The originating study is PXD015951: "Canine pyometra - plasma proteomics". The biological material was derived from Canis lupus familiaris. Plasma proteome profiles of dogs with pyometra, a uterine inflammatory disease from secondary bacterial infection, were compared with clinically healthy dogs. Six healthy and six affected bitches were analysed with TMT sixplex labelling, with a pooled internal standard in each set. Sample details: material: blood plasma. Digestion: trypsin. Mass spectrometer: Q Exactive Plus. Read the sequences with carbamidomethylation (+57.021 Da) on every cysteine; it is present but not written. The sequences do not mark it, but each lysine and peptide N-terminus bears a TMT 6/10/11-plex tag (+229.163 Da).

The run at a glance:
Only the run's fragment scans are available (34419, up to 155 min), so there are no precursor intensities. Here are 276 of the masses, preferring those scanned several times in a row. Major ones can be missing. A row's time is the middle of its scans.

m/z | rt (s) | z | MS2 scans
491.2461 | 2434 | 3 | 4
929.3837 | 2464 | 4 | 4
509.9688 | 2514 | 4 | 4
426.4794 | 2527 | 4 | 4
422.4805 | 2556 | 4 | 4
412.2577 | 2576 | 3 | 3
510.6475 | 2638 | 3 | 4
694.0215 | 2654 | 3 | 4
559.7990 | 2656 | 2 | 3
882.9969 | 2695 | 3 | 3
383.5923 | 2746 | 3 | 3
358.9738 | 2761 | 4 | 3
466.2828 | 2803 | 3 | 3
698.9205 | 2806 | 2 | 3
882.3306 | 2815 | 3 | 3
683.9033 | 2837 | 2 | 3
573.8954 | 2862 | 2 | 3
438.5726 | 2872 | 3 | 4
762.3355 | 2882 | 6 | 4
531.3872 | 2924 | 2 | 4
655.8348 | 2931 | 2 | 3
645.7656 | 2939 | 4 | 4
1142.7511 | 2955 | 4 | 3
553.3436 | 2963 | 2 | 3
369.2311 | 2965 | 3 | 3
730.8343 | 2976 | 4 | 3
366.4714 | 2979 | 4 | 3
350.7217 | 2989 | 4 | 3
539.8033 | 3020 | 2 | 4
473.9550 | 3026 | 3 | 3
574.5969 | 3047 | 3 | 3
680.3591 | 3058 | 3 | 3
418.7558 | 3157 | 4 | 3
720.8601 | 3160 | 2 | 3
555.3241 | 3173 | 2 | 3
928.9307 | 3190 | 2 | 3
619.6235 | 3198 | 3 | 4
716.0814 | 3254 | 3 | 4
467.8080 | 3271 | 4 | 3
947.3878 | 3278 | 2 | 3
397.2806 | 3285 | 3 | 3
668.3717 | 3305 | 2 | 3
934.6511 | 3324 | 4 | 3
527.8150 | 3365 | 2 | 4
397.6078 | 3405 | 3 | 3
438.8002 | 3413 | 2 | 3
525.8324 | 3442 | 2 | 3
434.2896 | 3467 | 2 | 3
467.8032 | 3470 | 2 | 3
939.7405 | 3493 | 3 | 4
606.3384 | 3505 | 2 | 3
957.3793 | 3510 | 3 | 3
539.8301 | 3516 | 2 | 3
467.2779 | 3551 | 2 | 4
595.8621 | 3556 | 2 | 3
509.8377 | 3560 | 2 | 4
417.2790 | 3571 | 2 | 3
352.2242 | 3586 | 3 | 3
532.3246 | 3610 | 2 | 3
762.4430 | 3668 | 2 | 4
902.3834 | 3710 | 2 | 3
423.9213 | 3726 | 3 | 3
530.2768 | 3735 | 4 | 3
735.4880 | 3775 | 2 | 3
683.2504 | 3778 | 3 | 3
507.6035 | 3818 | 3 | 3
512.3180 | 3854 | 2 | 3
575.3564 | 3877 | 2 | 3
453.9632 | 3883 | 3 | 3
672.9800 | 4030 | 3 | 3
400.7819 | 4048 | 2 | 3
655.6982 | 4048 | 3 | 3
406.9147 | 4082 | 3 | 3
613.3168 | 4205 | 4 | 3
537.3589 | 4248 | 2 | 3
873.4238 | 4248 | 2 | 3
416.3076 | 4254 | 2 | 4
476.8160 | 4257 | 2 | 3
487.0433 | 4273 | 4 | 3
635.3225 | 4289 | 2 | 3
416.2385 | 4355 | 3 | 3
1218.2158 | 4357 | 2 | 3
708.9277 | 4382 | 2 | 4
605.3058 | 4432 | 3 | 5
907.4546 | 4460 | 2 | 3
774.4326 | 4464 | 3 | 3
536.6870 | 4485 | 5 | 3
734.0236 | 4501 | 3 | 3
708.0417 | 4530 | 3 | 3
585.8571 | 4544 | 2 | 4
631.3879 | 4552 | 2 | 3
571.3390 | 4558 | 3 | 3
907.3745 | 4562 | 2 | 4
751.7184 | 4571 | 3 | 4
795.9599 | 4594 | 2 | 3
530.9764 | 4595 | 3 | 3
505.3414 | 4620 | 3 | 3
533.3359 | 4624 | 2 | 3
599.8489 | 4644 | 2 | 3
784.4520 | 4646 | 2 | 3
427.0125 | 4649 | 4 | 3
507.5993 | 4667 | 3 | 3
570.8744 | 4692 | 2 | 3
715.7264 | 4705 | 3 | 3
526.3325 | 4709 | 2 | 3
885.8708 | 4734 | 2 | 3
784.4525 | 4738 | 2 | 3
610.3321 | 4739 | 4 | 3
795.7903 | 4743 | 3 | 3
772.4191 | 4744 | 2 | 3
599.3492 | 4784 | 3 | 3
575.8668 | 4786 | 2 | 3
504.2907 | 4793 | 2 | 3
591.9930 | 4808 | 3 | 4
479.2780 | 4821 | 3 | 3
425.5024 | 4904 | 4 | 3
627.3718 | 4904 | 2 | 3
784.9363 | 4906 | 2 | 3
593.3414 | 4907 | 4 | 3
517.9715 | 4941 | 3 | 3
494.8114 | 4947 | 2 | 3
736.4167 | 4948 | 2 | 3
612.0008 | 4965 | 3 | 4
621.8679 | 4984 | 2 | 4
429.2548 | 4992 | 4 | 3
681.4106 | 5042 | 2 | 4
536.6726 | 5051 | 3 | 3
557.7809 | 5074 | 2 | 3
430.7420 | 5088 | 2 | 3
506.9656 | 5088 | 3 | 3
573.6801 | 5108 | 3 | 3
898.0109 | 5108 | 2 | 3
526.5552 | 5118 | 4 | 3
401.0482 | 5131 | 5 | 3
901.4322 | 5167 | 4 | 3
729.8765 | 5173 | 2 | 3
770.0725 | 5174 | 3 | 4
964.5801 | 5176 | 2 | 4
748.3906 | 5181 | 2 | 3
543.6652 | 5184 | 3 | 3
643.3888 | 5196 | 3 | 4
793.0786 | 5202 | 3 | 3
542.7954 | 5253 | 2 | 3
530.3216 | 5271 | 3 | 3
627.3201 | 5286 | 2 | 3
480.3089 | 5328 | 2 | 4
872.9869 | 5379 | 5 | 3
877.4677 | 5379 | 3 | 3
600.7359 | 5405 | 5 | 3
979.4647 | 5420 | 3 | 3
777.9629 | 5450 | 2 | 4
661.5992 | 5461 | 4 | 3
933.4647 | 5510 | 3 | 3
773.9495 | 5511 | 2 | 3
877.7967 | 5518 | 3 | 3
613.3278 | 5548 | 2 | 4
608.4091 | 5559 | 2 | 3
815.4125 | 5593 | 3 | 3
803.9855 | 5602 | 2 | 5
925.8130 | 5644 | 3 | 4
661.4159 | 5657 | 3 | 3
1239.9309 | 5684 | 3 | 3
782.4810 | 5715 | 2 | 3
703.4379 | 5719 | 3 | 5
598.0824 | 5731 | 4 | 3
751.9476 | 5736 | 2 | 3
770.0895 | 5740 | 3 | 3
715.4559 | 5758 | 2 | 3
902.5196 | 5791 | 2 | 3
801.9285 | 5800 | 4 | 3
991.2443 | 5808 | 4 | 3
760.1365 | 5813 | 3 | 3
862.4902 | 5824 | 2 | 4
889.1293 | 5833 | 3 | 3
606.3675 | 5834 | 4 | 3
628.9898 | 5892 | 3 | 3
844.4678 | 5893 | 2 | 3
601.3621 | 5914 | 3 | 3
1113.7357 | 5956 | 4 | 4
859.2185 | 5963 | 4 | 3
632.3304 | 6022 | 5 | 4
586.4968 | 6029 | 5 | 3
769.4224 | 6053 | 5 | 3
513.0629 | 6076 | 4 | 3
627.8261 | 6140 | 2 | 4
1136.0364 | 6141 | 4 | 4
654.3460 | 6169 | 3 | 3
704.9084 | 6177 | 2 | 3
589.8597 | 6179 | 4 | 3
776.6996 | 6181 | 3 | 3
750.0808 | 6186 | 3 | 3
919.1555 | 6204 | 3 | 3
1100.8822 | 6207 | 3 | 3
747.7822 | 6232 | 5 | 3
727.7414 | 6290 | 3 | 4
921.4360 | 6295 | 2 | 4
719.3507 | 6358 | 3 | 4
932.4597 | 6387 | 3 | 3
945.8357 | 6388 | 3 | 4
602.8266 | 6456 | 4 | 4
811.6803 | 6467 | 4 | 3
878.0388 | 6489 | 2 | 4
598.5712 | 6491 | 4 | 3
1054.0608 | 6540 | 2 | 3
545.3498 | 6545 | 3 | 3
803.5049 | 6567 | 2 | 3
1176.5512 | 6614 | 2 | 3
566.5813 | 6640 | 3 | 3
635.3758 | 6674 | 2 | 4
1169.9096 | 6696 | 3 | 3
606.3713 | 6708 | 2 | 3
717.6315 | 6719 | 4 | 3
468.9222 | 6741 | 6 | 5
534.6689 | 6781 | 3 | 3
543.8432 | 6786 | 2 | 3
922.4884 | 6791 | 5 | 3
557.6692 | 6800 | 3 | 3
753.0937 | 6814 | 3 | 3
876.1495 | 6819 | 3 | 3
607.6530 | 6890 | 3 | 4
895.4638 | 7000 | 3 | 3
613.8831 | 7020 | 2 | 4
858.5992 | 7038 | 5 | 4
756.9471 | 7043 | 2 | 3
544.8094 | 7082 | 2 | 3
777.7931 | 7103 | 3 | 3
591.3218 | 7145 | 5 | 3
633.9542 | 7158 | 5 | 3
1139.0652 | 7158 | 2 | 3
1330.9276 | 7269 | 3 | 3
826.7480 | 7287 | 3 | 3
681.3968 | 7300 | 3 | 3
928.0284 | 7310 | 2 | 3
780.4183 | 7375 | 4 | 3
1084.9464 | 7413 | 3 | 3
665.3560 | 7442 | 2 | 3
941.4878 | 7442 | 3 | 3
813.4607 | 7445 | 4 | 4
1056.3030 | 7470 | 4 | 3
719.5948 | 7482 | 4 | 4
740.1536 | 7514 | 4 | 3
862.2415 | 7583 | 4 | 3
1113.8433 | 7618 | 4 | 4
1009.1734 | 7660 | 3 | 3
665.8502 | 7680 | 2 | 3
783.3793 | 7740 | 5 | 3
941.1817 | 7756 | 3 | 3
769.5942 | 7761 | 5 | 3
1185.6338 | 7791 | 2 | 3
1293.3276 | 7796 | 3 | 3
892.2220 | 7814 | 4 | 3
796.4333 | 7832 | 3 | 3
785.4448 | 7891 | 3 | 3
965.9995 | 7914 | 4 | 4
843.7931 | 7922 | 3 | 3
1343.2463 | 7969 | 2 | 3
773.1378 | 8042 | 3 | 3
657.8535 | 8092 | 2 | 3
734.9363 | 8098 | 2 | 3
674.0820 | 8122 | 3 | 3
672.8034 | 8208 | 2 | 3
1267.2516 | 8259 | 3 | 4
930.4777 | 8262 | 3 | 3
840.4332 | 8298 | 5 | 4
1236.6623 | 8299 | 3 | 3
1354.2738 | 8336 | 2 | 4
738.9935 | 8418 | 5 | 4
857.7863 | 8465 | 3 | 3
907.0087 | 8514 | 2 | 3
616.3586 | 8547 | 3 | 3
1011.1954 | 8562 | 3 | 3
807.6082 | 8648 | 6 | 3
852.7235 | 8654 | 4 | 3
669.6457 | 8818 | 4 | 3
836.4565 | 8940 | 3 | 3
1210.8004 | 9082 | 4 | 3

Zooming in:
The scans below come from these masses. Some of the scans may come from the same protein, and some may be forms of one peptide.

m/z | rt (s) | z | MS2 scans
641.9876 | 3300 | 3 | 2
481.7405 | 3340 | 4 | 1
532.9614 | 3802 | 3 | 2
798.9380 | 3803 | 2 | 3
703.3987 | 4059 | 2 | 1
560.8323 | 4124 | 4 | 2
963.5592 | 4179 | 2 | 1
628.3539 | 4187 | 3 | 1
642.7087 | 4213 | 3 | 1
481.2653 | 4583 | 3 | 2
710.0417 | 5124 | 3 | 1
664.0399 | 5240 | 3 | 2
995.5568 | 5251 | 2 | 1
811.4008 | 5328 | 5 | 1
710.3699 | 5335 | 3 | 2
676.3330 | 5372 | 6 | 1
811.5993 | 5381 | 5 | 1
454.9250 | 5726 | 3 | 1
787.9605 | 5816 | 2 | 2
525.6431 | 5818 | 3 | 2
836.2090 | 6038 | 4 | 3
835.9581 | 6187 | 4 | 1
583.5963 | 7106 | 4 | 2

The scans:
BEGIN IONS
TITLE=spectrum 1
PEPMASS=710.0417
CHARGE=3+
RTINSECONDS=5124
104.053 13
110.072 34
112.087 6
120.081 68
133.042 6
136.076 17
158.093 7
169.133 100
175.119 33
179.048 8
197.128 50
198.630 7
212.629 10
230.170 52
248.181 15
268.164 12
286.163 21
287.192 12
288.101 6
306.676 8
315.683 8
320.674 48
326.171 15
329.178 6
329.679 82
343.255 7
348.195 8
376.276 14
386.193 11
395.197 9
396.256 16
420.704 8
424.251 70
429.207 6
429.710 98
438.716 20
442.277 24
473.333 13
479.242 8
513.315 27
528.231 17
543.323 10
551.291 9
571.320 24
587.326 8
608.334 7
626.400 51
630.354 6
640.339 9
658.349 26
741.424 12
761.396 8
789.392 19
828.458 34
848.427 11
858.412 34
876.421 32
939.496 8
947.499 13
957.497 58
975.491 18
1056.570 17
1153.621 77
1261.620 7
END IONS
Best hit: GHFSMSVPVESDIAPVAR, very high, 99%
Fragment annotation: 175.119 [y1], 442.277 [y4], 513.315 [y5], 626.400 [y6], 741.424 [y7], 828.458 [y8], 957.497 [y9], 1056.570 [y10], 1153.621 [y11], 287.192 [b1], 424.251 [b2], 212.629 [b2²⁺], 571.320 [b3], 286.163 [b3²⁺], 658.349 [b4], 329.679 [b4²⁺], 789.392 [b5], 395.197 [b5²⁺], 876.421 [b6], 438.716 [b6²⁺], 975.491 [b7], 158.093 [y1-NH3], 939.496 [y9-H2O], 640.339 [b4-H2O], 320.674 [b4-H2O²⁺], 386.193 [b5-H2O²⁺], 858.412 [b6-H2O], 429.710 [b6-H2O²⁺], 479.242 [b7-H2O²⁺], 396.256 [a2], 543.323 [a3], 630.354 [a4], 761.396 [a5], 848.427 [a6], 947.499 [a7], 169.133 [int VP-CO], 197.128 [int VP], 268.164 [int APV], 326.171 [int PVE], 528.231 [int PVESD], 104.053 [immonium M], 110.072 [immonium H], 112.087 [immonium R-NH3], 120.081 [immonium F], 230.170 [intact tag]

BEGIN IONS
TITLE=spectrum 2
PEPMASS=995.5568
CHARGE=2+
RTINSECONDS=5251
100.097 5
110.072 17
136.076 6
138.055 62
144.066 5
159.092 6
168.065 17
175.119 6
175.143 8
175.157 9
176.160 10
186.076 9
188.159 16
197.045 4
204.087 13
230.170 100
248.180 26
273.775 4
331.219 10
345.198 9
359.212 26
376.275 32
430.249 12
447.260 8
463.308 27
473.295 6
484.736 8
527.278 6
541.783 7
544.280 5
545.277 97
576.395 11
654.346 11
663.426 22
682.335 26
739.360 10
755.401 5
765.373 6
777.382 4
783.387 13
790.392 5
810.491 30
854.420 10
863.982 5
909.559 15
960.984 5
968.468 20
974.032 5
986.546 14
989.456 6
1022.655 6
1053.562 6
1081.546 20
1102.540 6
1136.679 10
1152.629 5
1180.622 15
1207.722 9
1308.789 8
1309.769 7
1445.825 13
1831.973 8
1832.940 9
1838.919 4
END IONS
Best hit: EADHTANLVFSLSK, very high, 99%
Fragment annotation: 376.275 [y1], 463.308 [y2], 576.395 [y3], 663.426 [y4], 810.491 [y5], 909.559 [y6], 1022.655 [y7], 1136.679 [y8], 1207.722 [y9], 1308.789 [y10], 1445.825 [y11], 359.212 [b1], 430.249 [b2], 545.277 [b3], 682.335 [b4], 783.387 [b5], 854.420 [b6], 968.468 [b7], 484.736 [b7²⁺], 1081.546 [b8], 1180.622 [b9], 765.373 [b5-H2O], 755.401 [b12-H2O²⁺], 331.219 [a1], 1152.629 [a9], 986.546 [precursor-H2O²⁺], 447.260 [int LVFS], 110.072 [immonium H], 230.170 [intact tag]

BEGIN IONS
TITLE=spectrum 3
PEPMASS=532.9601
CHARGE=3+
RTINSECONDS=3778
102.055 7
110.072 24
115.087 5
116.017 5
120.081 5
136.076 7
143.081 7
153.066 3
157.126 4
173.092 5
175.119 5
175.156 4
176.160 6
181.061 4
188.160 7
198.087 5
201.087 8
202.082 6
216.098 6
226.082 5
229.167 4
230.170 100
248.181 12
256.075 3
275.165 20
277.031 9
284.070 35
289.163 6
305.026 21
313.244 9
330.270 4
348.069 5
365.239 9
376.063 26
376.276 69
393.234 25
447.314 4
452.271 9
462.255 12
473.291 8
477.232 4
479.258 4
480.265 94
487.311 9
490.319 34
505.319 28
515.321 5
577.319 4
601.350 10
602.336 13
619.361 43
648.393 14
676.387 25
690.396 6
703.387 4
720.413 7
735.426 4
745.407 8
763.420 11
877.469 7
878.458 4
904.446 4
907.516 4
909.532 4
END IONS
Best hit: YSPVSNTNEK, very high, 99%
Fragment annotation: 376.276 [y1], 505.319 [y2], 619.361 [y3], 720.413 [y4], 393.234 [b1], 480.265 [b2], 577.319 [b3], 676.387 [b4], 763.420 [b5], 877.469 [b6], 487.311 [y2-H2O], 601.350 [y3-H2O], 602.336 [y3-NH3], 703.387 [y4-NH3], 462.255 [b2-H2O], 745.407 [b5-H2O], 365.239 [a1], 452.271 [a2], 648.393 [a4], 735.426 [a5], 198.087 [int NT-H2O], 202.082 [int SN], 216.098 [int NT], 102.055 [immonium E], 136.076 [immonium Y], 230.170 [intact tag]

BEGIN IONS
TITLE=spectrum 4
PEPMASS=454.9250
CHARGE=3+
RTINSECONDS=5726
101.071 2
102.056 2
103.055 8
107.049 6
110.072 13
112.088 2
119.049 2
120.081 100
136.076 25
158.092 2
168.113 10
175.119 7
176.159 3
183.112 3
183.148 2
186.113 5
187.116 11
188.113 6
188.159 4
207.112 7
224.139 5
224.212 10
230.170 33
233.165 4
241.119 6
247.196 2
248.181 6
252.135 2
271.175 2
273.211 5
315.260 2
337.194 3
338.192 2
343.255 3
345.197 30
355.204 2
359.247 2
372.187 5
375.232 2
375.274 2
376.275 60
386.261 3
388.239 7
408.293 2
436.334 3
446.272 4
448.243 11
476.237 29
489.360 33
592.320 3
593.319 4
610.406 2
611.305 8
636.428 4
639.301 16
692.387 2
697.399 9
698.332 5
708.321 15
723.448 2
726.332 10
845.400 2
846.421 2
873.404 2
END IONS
Best hit: DMYSFLK via the M+1 peak, very high, 99%
Fragment annotation: 376.275 [y1], 489.360 [y2], 636.428 [y3], 345.197 [b1], 476.237 [b2], 639.301 [b3], 726.332 [b4], 873.404 [b5], 359.247 [y1-NH3], 708.321 [b4-H2O], 448.243 [a2], 611.305 [a3], 698.332 [a4], 845.400 [a5], 120.081 [immonium F], 136.076 [immonium Y], 230.170 [intact tag]

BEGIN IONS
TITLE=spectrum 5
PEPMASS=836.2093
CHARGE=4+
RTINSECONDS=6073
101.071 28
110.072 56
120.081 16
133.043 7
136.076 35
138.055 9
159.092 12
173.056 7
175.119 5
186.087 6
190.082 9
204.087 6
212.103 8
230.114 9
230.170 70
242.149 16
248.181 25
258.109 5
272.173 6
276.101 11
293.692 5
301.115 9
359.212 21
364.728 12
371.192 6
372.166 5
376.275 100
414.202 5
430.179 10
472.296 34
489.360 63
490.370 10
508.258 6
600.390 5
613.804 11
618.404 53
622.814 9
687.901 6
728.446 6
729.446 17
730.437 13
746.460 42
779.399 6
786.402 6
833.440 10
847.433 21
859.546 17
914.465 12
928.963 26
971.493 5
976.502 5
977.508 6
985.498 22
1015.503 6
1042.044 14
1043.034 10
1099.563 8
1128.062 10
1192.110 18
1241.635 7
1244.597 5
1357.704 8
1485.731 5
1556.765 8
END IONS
Best hit: ELPCGQTQTIQAHYILN[Deamidated]GQVLQELK via the M+1 peak, high, 90%
Fragment annotation: 376.275 [y1], 489.360 [y2], 618.404 [y3], 746.460 [y4], 859.546 [y5], 359.212 [b1], 472.296 [b2], 786.402 [b5], 914.465 [b6], 1015.503 [b7], 1244.597 [b9], 1357.704 [b10], 1485.731 [b11], 1556.765 [b12], 847.433 [b13²⁺], 928.963 [b14²⁺], 985.498 [b15²⁺], 1042.044 [b16²⁺], 1099.563 [b17²⁺], 1128.062 [b18²⁺], 1192.110 [b19²⁺], 1241.635 [b20²⁺], 600.390 [y3-H2O], 728.446 [y4-H2O], 729.446 [y4-NH3], 364.728 [y4-H2O²⁺], 976.502 [b15-H2O²⁺], 173.056 [int N[Deamidated]G], 186.087 [int GQ], 212.103 [int QT-H2O], 230.114 [int QT], 242.149 [int IQ], 258.109 [int QE], 301.115 [int N[Deamidated]GQ], 371.192 [int LQE], 372.166 [int AHY], 101.071 [immonium Q], 110.072 [immonium H], 133.043 [immonium C(cam)], 136.076 [immonium Y], 230.170 [intact tag]

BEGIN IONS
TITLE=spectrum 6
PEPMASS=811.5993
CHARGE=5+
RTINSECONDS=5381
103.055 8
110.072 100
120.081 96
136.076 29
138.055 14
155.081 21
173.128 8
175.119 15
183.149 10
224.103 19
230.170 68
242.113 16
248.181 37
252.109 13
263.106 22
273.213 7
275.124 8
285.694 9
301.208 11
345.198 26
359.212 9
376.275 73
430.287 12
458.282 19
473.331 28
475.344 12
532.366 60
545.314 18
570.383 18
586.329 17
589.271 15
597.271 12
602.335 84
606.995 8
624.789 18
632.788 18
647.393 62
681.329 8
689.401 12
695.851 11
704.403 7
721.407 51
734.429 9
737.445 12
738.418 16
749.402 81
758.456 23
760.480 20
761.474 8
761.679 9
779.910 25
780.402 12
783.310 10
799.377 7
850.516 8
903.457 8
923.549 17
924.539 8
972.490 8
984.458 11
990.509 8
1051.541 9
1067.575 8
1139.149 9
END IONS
Best hit: DLSGFPGSLNQQEEDDRDCVHHHNIYIN[Deamidated]GVK via the M+1 peak, high, 90%
Fragment annotation: 376.275 [y1], 475.344 [y2], 532.366 [y3], 647.393 [y4], 760.480 [y5], 923.549 [y6], 345.198 [b1], 458.282 [b2], 545.314 [b3], 602.335 [b4], 749.402 [b5], 990.509 [b8], 972.490 [b8-H2O], 430.287 [a2], 721.407 [a5], 155.081 [int PG], 224.103 [int PGS-H2O], 242.113 [int PGS], 252.109 [int HN], 275.124 [int HH], 110.072 [immonium H], 120.081 [immonium F], 136.076 [immonium Y], 230.170 [intact tag]

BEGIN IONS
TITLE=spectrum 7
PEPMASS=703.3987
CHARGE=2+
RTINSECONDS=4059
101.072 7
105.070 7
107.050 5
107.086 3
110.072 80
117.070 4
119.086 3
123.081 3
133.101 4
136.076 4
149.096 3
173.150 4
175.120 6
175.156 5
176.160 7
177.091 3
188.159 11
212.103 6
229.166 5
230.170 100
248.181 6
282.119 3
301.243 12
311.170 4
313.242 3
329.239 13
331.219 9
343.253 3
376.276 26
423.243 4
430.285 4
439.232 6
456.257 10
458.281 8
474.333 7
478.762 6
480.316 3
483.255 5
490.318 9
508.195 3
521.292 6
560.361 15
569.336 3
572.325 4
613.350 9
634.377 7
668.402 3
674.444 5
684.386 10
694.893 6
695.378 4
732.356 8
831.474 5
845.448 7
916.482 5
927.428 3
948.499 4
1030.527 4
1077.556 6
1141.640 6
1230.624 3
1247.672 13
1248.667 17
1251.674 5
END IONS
Best hit: VENCLANK, very high, 99%
Fragment annotation: 376.276 [y1], 490.318 [y2], 674.444 [y4], 1077.556 [y7], 329.239 [b1], 458.281 [b2], 572.325 [b3], 732.356 [b4], 845.448 [b5], 916.482 [b6], 1030.527 [b7], 301.243 [a1], 430.285 [a2], 694.893 [precursor-NH3²⁺], 230.170 [intact tag]

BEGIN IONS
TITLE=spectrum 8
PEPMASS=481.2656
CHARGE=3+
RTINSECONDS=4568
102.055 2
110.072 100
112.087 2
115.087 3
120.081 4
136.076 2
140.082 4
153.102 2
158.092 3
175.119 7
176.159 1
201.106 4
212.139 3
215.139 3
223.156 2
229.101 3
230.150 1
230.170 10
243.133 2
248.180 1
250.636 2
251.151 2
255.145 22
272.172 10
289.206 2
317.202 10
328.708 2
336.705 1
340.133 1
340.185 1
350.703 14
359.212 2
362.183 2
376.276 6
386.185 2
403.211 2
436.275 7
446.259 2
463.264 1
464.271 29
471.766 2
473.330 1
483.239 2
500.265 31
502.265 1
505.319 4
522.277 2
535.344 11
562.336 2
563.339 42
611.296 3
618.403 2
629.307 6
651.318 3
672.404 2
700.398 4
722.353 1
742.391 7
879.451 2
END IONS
Best hit: SFVHLEPMPR, very high, 99%
Fragment annotation: 175.119 [y1], 272.172 [y2], 403.211 [y3], 500.265 [y4], 250.636 [y4²⁺], 629.307 [y5], 742.391 [y6], 879.451 [y7], 317.202 [b1], 464.271 [b2], 563.339 [b3], 700.398 [b4], 350.703 [b4²⁺], 471.766 [b6²⁺], 158.092 [y1-NH3], 255.145 [y2-NH3], 386.185 [y3-NH3], 483.239 [y4-NH3], 611.296 [y5-H2O], 446.259 [b2-H2O], 289.206 [a1], 436.275 [a2], 535.344 [a3], 672.404 [a4], 201.106 [int PM-CO], 215.139 [int LE-CO], 223.156 [int HL-CO], 229.101 [int PM], 243.133 [int LE], 251.151 [int HL], 340.185 [int LEP], 102.055 [immonium E], 110.072 [immonium H], 112.087 [immonium R-NH3], 120.081 [immonium F], 230.170 [intact tag]

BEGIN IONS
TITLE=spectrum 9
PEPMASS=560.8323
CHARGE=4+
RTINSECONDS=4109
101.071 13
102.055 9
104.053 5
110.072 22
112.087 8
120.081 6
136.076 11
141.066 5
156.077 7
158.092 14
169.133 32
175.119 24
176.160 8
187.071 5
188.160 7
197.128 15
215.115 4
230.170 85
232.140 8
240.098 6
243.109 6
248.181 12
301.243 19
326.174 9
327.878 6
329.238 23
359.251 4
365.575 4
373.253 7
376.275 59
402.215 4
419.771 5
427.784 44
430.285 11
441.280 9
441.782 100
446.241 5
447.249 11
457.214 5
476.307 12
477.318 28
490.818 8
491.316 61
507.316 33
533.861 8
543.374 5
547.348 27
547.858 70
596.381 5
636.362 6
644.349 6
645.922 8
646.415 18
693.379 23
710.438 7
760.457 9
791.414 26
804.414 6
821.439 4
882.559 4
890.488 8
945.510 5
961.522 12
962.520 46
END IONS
Best hit: KGTHVLPVEQGEMK, very high, 99%
Fragment annotation: 376.275 [y1], 507.316 [y2], 636.362 [y3], 693.379 [y4], 821.439 [y5], 373.253 [b3²⁺], 882.559 [b4], 441.782 [b4²⁺], 491.316 [b5²⁺], 327.878 [b5³⁺], 547.858 [b6²⁺], 365.575 [b6³⁺], 596.381 [b7²⁺], 645.922 [b8²⁺], 710.438 [b9²⁺], 359.251 [y1-NH3], 804.414 [y5-NH3], 402.215 [y5-H2O²⁺], 169.133 [int PV-CO], 187.071 [int GE], 197.128 [int PV], 326.174 [int PVE], 101.071 [immonium Q], 102.055 [immonium E], 104.053 [immonium M], 110.072 [immonium H], 230.170 [intact tag]

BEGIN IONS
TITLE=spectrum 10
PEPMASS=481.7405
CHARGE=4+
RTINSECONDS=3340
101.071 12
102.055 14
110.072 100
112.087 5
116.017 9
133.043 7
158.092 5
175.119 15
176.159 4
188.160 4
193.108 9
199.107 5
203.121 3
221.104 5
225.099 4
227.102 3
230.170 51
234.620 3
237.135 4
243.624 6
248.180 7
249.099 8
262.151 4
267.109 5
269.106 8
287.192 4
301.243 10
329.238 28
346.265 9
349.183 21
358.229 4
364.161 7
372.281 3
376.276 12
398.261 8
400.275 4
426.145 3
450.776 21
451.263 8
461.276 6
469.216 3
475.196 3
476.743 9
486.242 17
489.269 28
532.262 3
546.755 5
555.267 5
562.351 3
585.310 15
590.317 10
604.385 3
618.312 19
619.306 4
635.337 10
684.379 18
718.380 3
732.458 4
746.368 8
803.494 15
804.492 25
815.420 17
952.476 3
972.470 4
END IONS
Best hit: VCEQPEHMVVHSSR, very high, 99%
Fragment annotation: 175.119 [y1], 262.151 [y2], 349.183 [y3], 486.242 [y4], 243.624 [y4²⁺], 585.310 [y5], 684.379 [y6], 815.420 [y7], 952.476 [y8], 476.743 [y8²⁺], 329.238 [b1], 489.269 [b2], 618.312 [b3], 746.368 [b4], 972.470 [b6], 555.267 [b7²⁺], 158.092 [y1-NH3], 469.216 [y4-NH3], 234.620 [y4-H2O²⁺], 532.262 [y9-H2O²⁺], 546.755 [b7-NH3²⁺], 301.243 [a1], 461.276 [a2], 590.317 [a3], 718.380 [a4], 199.107 [int PE-CO], 225.099 [int HS], 227.102 [int PE], 237.135 [int VH], 249.099 [int EH-H2O], 267.109 [int EH], 269.106 [int HM], 364.161 [int PEH], 101.071 [immonium Q], 102.055 [immonium E], 110.072 [immonium H], 112.087 [immonium R-NH3], 133.043 [immonium C(cam)], 230.170 [intact tag]

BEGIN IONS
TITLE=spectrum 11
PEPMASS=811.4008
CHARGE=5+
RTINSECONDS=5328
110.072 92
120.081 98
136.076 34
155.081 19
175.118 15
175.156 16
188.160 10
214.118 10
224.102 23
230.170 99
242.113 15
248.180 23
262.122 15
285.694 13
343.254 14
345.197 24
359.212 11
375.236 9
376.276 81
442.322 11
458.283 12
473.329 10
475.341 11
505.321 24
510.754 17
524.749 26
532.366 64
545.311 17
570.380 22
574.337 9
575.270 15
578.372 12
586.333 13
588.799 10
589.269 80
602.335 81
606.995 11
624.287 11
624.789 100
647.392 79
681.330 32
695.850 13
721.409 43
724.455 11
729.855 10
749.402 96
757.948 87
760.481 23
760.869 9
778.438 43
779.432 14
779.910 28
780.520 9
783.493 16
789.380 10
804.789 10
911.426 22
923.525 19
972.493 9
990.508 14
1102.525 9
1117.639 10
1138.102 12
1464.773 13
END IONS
Best hit: DLSGFPGSLNQQEEDDRDCVHHHNIYIN[Deamidated]GVK, high, 90%
Fragment annotation: 376.276 [y1], 475.341 [y2], 532.366 [y3], 647.392 [y4], 760.481 [y5], 345.197 [b1], 458.283 [b2], 545.311 [b3], 602.335 [b4], 749.402 [b5], 990.508 [b8], 972.493 [b8-H2O], 574.337 [a4], 721.409 [a5], 155.081 [int PG], 224.102 [int PGS-H2O], 242.113 [int PGS], 110.072 [immonium H], 120.081 [immonium F], 136.076 [immonium Y], 230.170 [intact tag]

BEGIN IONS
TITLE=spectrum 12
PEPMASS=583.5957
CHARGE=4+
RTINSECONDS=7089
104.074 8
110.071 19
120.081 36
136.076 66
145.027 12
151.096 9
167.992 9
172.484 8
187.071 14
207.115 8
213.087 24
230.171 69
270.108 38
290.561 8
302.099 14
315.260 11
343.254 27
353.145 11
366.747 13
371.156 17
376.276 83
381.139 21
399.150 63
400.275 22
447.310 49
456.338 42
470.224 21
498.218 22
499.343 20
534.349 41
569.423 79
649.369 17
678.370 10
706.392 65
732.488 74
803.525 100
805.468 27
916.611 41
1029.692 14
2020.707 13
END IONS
Best hit: LLIYAILPDGEVVGDSAK, very high, 99%
Fragment annotation: 376.276 [y1], 447.310 [y2], 534.349 [y3], 649.369 [y4], 706.392 [y5], 805.468 [y6], 343.254 [b1], 456.338 [b2], 569.423 [b3], 732.488 [b4], 803.525 [b5], 916.611 [b6], 1029.692 [b7], 315.260 [a1], 187.071 [int GE], 213.087 [int PD], 270.108 [int PDG], 302.099 [int DGE], 399.150 [int PDGE], 498.218 [int PDGEV], 136.076 [immonium Y], 230.171 [intact tag]

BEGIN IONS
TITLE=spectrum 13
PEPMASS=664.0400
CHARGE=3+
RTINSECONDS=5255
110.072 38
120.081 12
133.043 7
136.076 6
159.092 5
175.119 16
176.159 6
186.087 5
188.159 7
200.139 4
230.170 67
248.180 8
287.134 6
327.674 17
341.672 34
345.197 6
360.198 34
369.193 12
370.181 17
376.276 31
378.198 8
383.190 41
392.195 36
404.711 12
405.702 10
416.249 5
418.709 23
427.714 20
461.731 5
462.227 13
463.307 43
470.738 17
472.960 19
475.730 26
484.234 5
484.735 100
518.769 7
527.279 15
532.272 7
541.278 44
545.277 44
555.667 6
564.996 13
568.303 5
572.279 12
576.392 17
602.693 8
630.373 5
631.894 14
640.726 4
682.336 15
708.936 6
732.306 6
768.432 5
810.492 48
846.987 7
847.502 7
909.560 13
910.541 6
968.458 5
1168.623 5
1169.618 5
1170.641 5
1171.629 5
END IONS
The same neutral mass as scan 2, at another charge and at about the same time. Shared peaks include that scan's b4, b7, b7²⁺, y1, y2, y3, y5 and y6.
Best hit: EADHTANLVFSLSK, very high, 99%
Fragment annotation: 376.276 [y1], 463.307 [y2], 576.392 [y3], 810.492 [y5], 909.560 [y6], 545.277 [b3], 682.336 [b4], 341.672 [b4²⁺], 392.195 [b5²⁺], 427.714 [b6²⁺], 968.458 [b7], 484.735 [b7²⁺], 541.278 [b8²⁺], 383.190 [b5-H2O²⁺], 418.709 [b6-H2O²⁺], 475.730 [b7-H2O²⁺], 532.272 [b8-H2O²⁺], 186.087 [int AN], 287.134 [int TAN], 110.072 [immonium H], 120.081 [immonium F], 230.170 [intact tag]

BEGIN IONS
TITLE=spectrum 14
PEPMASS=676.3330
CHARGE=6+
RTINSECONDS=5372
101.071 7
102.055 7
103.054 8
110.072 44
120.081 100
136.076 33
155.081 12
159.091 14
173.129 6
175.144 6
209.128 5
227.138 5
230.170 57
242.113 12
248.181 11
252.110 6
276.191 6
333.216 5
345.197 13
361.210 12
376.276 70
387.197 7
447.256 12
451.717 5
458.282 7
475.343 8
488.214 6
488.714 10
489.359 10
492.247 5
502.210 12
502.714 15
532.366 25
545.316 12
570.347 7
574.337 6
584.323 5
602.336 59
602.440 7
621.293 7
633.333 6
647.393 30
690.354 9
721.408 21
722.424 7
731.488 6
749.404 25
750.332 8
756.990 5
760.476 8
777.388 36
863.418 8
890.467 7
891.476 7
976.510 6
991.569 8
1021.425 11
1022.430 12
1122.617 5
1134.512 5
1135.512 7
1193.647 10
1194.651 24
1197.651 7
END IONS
Same neutral mass as scan 11, in a different charge state. Shared peaks include that scan's b3, b4, b5, y1, y2, y3, y4 and y5.
Best hit: DLSGFPGSLNQQEEDDRDCVHHHNIYIN[Deamidated]GVK, high, 90%
Fragment annotation: 376.276 [y1], 475.343 [y2], 532.366 [y3], 647.393 [y4], 760.476 [y5], 345.197 [b1], 458.282 [b2], 545.316 [b3], 602.336 [b4], 749.404 [b5], 584.323 [b4-H2O], 574.337 [a4], 721.408 [a5], 155.081 [int PG], 242.113 [int PGS], 252.110 [int HN], 101.071 [immonium Q], 102.055 [immonium E], 110.072 [immonium H], 120.081 [immonium F], 136.076 [immonium Y], 230.170 [intact tag]

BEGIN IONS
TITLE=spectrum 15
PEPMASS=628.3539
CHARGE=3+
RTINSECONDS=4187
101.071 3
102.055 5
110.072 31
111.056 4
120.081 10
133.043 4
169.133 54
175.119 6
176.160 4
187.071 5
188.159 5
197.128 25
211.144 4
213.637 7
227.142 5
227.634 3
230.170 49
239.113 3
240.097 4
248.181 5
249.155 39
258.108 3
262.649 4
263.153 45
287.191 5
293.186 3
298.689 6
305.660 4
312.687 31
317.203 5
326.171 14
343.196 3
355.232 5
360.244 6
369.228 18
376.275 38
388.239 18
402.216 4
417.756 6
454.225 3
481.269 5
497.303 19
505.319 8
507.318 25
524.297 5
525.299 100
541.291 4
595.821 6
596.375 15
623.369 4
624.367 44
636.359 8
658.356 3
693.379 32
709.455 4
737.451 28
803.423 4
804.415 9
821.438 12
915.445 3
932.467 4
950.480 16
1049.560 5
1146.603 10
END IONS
Relative to scan 9, the neutral mass is about 357.26 Da lighter. Recurring here: scan 9's y1, y2, y3, y4 and y5. Shifted by that mass, divided by the ion's charge: that scan's b4 to 525.299 (b3 here), b4²⁺ to 263.153 (b3²⁺ here), b5²⁺ to 312.687 (b4²⁺ here), b6²⁺ to 369.228 (b5²⁺ here), b7²⁺ to 417.756 (b6²⁺ here).
Best hit: GTHVLPVEQGEMK, very high, 99%
Fragment annotation: 376.275 [y1], 507.318 [y2], 636.359 [y3], 693.379 [y4], 821.438 [y5], 950.480 [y6], 1146.603 [y8], 287.191 [b1], 388.239 [b2], 525.299 [b3], 263.153 [b3²⁺], 624.367 [b4], 312.687 [b4²⁺], 737.451 [b5], 369.228 [b5²⁺], 417.756 [b6²⁺], 803.423 [y5-H2O], 804.415 [y5-NH3], 402.216 [y5-H2O²⁺], 932.467 [y6-H2O], 360.244 [a2], 497.303 [a3], 596.375 [a4], 709.455 [a5], 169.133 [int PV-CO], 187.071 [int GE], 197.128 [int PV], 211.144 [int LP], 239.113 [int TH], 240.097 [int EQ-H2O], 258.108 [int EQ], 326.171 [int PVE], 101.071 [immonium Q], 102.055 [immonium E], 110.072 [immonium H], 230.170 [intact tag]

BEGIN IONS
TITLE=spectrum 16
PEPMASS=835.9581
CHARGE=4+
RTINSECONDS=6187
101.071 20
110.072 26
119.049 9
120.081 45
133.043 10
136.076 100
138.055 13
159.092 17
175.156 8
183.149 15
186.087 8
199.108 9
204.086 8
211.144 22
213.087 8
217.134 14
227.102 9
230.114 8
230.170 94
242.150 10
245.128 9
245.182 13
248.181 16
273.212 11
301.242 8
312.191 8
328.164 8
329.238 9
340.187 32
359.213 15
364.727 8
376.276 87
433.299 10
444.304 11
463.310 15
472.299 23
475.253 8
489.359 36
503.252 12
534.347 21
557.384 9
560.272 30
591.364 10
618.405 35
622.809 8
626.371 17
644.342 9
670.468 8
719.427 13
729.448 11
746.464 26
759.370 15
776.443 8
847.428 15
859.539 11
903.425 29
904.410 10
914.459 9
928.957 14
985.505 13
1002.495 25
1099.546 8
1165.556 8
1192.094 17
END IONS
Best hit: ELPCGQTQTIQAHYILN[Deamidated]GQVLQELK, high, 90%
Fragment annotation: 376.276 [y1], 489.359 [y2], 245.182 [y2²⁺], 618.405 [y3], 746.464 [y4], 859.539 [y5], 359.213 [b1], 472.299 [b2], 914.459 [b6], 847.428 [b13²⁺], 928.957 [b14²⁺], 985.505 [b15²⁺], 1099.546 [b17²⁺], 1192.094 [b19²⁺], 729.448 [y4-NH3], 364.727 [y4-H2O²⁺], 444.304 [a2], 183.149 [int LP-CO], 186.087 [int GQ], 211.144 [int LP], 230.114 [int QT], 242.150 [int IQ], 101.071 [immonium Q], 110.072 [immonium H], 133.043 [immonium C(cam)], 136.076 [immonium Y], 230.170 [intact tag]

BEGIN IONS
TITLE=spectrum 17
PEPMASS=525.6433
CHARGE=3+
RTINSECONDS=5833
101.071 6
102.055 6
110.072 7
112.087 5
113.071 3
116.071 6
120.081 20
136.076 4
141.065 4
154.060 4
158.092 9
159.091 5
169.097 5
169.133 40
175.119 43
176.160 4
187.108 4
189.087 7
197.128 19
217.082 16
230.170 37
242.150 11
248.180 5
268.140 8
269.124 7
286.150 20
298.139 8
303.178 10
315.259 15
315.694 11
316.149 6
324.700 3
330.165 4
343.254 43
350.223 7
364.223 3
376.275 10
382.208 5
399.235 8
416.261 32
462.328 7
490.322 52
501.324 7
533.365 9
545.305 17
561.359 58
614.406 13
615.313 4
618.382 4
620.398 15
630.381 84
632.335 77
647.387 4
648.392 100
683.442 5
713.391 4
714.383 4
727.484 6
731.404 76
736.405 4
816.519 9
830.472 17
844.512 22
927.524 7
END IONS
Best hit: LFASPVVSELQR, very high, 99%
Fragment annotation: 175.119 [y1], 303.178 [y2], 416.261 [y3], 545.305 [y4], 632.335 [y5], 731.404 [y6], 830.472 [y7], 927.524 [y8], 343.254 [b1], 490.322 [b2], 561.359 [b3], 648.392 [b4], 844.512 [b6], 158.092 [y1-NH3], 286.150 [y2-NH3], 399.235 [y3-NH3], 615.313 [y5-NH3], 713.391 [y6-H2O], 714.383 [y6-NH3], 630.381 [b4-H2O], 315.259 [a1], 462.328 [a2], 533.365 [a3], 620.398 [a4], 816.519 [a6], 169.097 [int VS-H2O], 169.133 [int PV-CO], 187.108 [int VS], 189.087 [int SE-CO], 197.128 [int PV], 217.082 [int SE], 242.150 [int LQ], 298.139 [int VSE-H2O], 316.149 [int VSE], 330.165 [int SEL], 101.071 [immonium Q], 102.055 [immonium E], 112.087 [immonium R-NH3], 120.081 [immonium F], 230.170 [intact tag]

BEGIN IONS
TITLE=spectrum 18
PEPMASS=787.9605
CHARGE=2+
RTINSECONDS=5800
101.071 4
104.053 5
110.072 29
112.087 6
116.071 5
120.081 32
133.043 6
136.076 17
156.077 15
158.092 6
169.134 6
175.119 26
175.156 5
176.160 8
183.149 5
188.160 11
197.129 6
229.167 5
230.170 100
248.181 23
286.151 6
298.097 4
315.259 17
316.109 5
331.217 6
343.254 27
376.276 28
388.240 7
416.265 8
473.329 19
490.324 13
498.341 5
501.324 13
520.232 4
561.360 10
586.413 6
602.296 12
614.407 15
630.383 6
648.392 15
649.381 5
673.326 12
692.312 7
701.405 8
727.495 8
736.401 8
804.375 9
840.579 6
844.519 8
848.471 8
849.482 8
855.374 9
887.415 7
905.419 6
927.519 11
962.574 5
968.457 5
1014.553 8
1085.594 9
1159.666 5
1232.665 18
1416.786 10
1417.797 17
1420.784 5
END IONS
The same neutral mass as scan 17, at another charge. Recurring here: that scan's b1, b2, b3, b4, b6, y1, y3 and y8.
Best hit: LFASPVVSELQR, very high, 99%
Fragment annotation: 175.119 [y1], 416.265 [y3], 927.519 [y8], 1014.553 [y9], 1085.594 [y10], 1232.665 [y11], 343.254 [b1], 490.324 [b2], 561.360 [b3], 648.392 [b4], 844.519 [b6], 1159.666 [b9], 158.092 [y1-NH3], 286.151 [y2-NH3], 630.383 [b4-H2O], 315.259 [a1], 101.071 [immonium Q], 112.087 [immonium R-NH3], 120.081 [immonium F], 230.170 [intact tag]
Likely also present: TGLLLLSSADK [z=2] - 376.276 [y1], 388.240 [b2], 501.324 [b3], 614.407 [b4], 727.495 [b5], 736.401 [y5], 840.579 [b6], 962.574 [y7]

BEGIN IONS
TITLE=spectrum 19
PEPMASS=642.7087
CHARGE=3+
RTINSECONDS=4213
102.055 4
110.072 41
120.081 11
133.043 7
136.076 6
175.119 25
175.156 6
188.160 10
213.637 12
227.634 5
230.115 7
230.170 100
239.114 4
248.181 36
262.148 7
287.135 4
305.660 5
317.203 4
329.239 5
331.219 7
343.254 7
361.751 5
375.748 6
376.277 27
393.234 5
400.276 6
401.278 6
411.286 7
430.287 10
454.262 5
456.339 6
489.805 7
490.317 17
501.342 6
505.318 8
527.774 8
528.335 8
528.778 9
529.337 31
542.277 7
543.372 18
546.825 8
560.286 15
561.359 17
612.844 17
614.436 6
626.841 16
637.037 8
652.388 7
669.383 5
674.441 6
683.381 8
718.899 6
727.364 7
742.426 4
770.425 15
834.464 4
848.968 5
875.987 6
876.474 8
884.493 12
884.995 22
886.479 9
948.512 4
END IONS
Compared with scan 7, this peptide measures about 520.32 Da heavier. The peaks in common include scan 7's y1, y2 and y4.
Best hit: YKVENCLANK, very high, 99%
Fragment annotation: 376.277 [y1], 490.317 [y2], 561.359 [y3], 674.441 [y4], 834.464 [y5], 948.512 [y6], 393.234 [b1], 375.748 [b2²⁺], 489.805 [b4²⁺], 546.825 [b5²⁺], 626.841 [b6²⁺], 683.381 [b7²⁺], 718.899 [b8²⁺], 637.037 [precursor-NH3³⁺], 102.055 [immonium E], 133.043 [immonium C(cam)], 136.076 [immonium Y], 230.170 [intact tag]

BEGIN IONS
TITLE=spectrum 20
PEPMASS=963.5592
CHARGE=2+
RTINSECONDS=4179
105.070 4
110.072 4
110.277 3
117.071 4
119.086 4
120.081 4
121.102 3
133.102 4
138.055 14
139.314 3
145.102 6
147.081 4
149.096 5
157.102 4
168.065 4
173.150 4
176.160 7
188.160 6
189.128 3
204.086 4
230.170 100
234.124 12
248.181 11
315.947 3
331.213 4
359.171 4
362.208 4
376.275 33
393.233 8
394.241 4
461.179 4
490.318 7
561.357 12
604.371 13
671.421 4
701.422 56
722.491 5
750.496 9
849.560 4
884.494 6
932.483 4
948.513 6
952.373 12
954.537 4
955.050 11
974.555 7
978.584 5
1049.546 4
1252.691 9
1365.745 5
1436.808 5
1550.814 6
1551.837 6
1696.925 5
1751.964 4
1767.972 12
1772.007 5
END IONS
Same neutral mass as scan 19, in a different charge state. The peaks in common include that scan's b1, y1, y2, y3 and y6.
Best hit: YKVENCLANK, very high, 99%
Fragment annotation: 376.275 [y1], 490.318 [y2], 561.357 [y3], 948.513 [y6], 393.233 [b1], 750.496 [b2], 849.560 [b3], 978.584 [b4], 1252.691 [b6], 1365.745 [b7], 1436.808 [b8], 1550.814 [b9], 722.491 [a2], 954.537 [precursor-H2O²⁺], 955.050 [precursor-NH3²⁺], 230.170 [intact tag]

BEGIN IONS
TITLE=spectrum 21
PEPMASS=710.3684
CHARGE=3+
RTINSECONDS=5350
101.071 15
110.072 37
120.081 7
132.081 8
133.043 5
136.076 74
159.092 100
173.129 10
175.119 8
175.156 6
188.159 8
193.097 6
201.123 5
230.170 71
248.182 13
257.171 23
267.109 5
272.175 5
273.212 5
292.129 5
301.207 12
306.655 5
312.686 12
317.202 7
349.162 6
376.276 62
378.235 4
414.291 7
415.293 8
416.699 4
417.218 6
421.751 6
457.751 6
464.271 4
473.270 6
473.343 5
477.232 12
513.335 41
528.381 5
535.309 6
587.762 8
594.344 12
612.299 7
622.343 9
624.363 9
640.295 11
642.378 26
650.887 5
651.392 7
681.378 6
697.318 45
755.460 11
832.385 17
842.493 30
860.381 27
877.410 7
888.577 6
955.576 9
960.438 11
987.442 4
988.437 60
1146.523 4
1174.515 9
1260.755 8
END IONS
Best hit: SCYGYQWLSIEHK, very high, 99%
Fragment annotation: 376.276 [y1], 513.335 [y2], 257.171 [y2²⁺], 642.378 [y3], 755.460 [y4], 378.235 [y4²⁺], 842.493 [y5], 421.751 [y5²⁺], 955.576 [y6], 317.202 [b1], 477.232 [b2], 640.295 [b3], 697.318 [b4], 860.381 [b5], 988.437 [b6], 1174.515 [b7], 877.410 [b12²⁺], 624.363 [y3-H2O], 312.686 [y3-H2O²⁺], 612.299 [a3], 832.385 [a5], 960.438 [a6], 1146.523 [a7], 173.129 [int LS-CO], 201.123 [int LS], 267.109 [int EH], 292.129 [int YQ], 101.071 [immonium Q], 110.072 [immonium H], 133.043 [immonium C(cam)], 136.076 [immonium Y], 159.092 [immonium W], 230.170 [intact tag]

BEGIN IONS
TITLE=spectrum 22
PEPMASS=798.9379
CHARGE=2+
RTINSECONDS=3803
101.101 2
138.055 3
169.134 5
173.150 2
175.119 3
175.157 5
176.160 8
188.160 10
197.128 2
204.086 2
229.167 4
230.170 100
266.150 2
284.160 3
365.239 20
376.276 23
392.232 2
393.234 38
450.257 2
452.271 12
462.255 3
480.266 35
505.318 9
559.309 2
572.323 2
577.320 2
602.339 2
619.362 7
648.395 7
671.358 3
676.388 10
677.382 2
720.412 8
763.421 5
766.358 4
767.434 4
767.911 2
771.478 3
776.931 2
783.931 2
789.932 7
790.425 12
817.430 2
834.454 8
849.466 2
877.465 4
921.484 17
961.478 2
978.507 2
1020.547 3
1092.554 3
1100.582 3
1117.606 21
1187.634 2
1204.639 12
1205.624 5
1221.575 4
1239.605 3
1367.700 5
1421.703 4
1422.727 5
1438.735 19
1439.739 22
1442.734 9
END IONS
The same neutral mass as scan 3, in a different charge state and at about the same time. Shared peaks include scan 3's b3, b4, b5, b6, y1, y2, y3 and y4.
Best hit: YSPVSNTNEK, very high, 99%
Fragment annotation: 376.276 [y1], 505.318 [y2], 619.362 [y3], 720.412 [y4], 834.454 [y5], 921.484 [y6], 1020.547 [y7], 1117.606 [y8], 559.309 [y8²⁺], 1204.639 [y9], 393.234 [b1], 480.266 [b2], 577.320 [b3], 676.388 [b4], 763.421 [b5], 877.465 [b6], 978.507 [b7], 1092.554 [b8], 602.339 [y3-NH3], 817.430 [y5-NH3], 1100.582 [y8-NH3], 462.255 [b2-H2O], 961.478 [b7-NH3], 365.239 [a1], 452.271 [a2], 648.395 [a4], 849.466 [a6], 789.932 [precursor-H2O²⁺], 790.425 [precursor-NH3²⁺], 169.134 [int PV-CO], 197.128 [int PV], 266.150 [int SPV-H2O], 284.160 [int SPV], 230.170 [intact tag]

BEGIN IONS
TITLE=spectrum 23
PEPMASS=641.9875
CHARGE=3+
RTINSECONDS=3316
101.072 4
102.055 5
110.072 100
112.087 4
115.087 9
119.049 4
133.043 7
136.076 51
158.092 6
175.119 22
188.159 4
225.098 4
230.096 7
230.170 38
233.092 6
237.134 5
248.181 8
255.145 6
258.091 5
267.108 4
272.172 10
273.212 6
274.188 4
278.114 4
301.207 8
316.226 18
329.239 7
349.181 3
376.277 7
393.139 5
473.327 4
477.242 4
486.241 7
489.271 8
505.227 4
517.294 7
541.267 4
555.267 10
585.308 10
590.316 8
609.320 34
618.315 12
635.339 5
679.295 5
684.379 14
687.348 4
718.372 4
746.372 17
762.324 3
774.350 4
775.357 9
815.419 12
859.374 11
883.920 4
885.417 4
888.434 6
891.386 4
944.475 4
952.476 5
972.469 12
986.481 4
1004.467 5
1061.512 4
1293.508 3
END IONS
Same neutral mass as scan 10, at another charge and at about the same time. The peaks in common include scan 10's b7²⁺, y1, y3, y4, y5, y6, y7 and y8.
Best hit: VCEQPEHMVVHSSR, very high, 99%
Fragment annotation: 175.119 [y1], 349.181 [y3], 486.241 [y4], 585.308 [y5], 684.379 [y6], 815.419 [y7], 952.476 [y8], 541.267 [y9²⁺], 329.239 [b1], 489.271 [b2], 618.315 [b3], 746.372 [b4], 972.469 [b6], 555.267 [b7²⁺], 158.092 [y1-NH3], 590.316 [a3], 718.372 [a4], 944.475 [a6], 225.098 [int HS], 237.134 [int VH], 267.108 [int EH], 101.072 [immonium Q], 102.055 [immonium E], 110.072 [immonium H], 112.087 [immonium R-NH3], 133.043 [immonium C(cam)], 230.170 [intact tag]

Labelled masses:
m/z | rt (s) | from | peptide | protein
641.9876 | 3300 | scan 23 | VCEQPEHMVVHSSR | A2M
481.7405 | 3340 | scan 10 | VCEQPEHMVVHSSR | A2M
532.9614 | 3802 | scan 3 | YSPVSNTNEK | A2M
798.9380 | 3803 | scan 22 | YSPVSNTNEK | A2M
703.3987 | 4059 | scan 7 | VENCLANK | A2M
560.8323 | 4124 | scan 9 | KGTHVLPVEQGEMK | A2M
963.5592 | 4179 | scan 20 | YKVENCLANK | A2M
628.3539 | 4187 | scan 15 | GTHVLPVEQGEMK | A2M
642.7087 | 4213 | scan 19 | YKVENCLANK | A2M
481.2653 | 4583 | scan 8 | SFVHLEPMPR | A2M
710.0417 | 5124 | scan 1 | GHFSMSVPVESDIAPVAR | A2M
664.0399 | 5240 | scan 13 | EADHTANLVFSLSK | A2M
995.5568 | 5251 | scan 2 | EADHTANLVFSLSK | A2M
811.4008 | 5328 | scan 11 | DLSGFPGSLNQQEEDDRDCVHHHNIYIN[Deamidated]GVK | A2M
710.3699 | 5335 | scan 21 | SCYGYQWLSIEHK | A2M
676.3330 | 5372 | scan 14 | DLSGFPGSLNQQEEDDRDCVHHHNIYIN[Deamidated]GVK | A2M
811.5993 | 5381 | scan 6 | DLSGFPGSLNQQEEDDRDCVHHHNIYIN[Deamidated]GVK via the M+1 peak | A2M
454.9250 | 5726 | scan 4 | DMYSFLK via the M+1 peak | A2M
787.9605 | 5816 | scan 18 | LFASPVVSELQR | A2M
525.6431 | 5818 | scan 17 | LFASPVVSELQR | A2M
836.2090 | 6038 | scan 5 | ELPCGQTQTIQAHYILN[Deamidated]GQVLQELK via the M+1 peak | A2M
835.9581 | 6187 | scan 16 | ELPCGQTQTIQAHYILN[Deamidated]GQVLQELK | A2M
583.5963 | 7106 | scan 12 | LLIYAILPDGEVVGDSAK | A2M

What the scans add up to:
- Scans 1, 2, 3, 4, 5, 6, 7, 8, 9, 10, 11, 12, 13, 14, 15, 16, 17, 18, 19, 20, 21, 22 and 23: 15 peptides of Alpha-2-macroglobulin (A2M, A0A8I3Q5H9). These scans cover residues 430-491, 508-567, 626-673, 690-703 and 705-716 of its 1475 residues.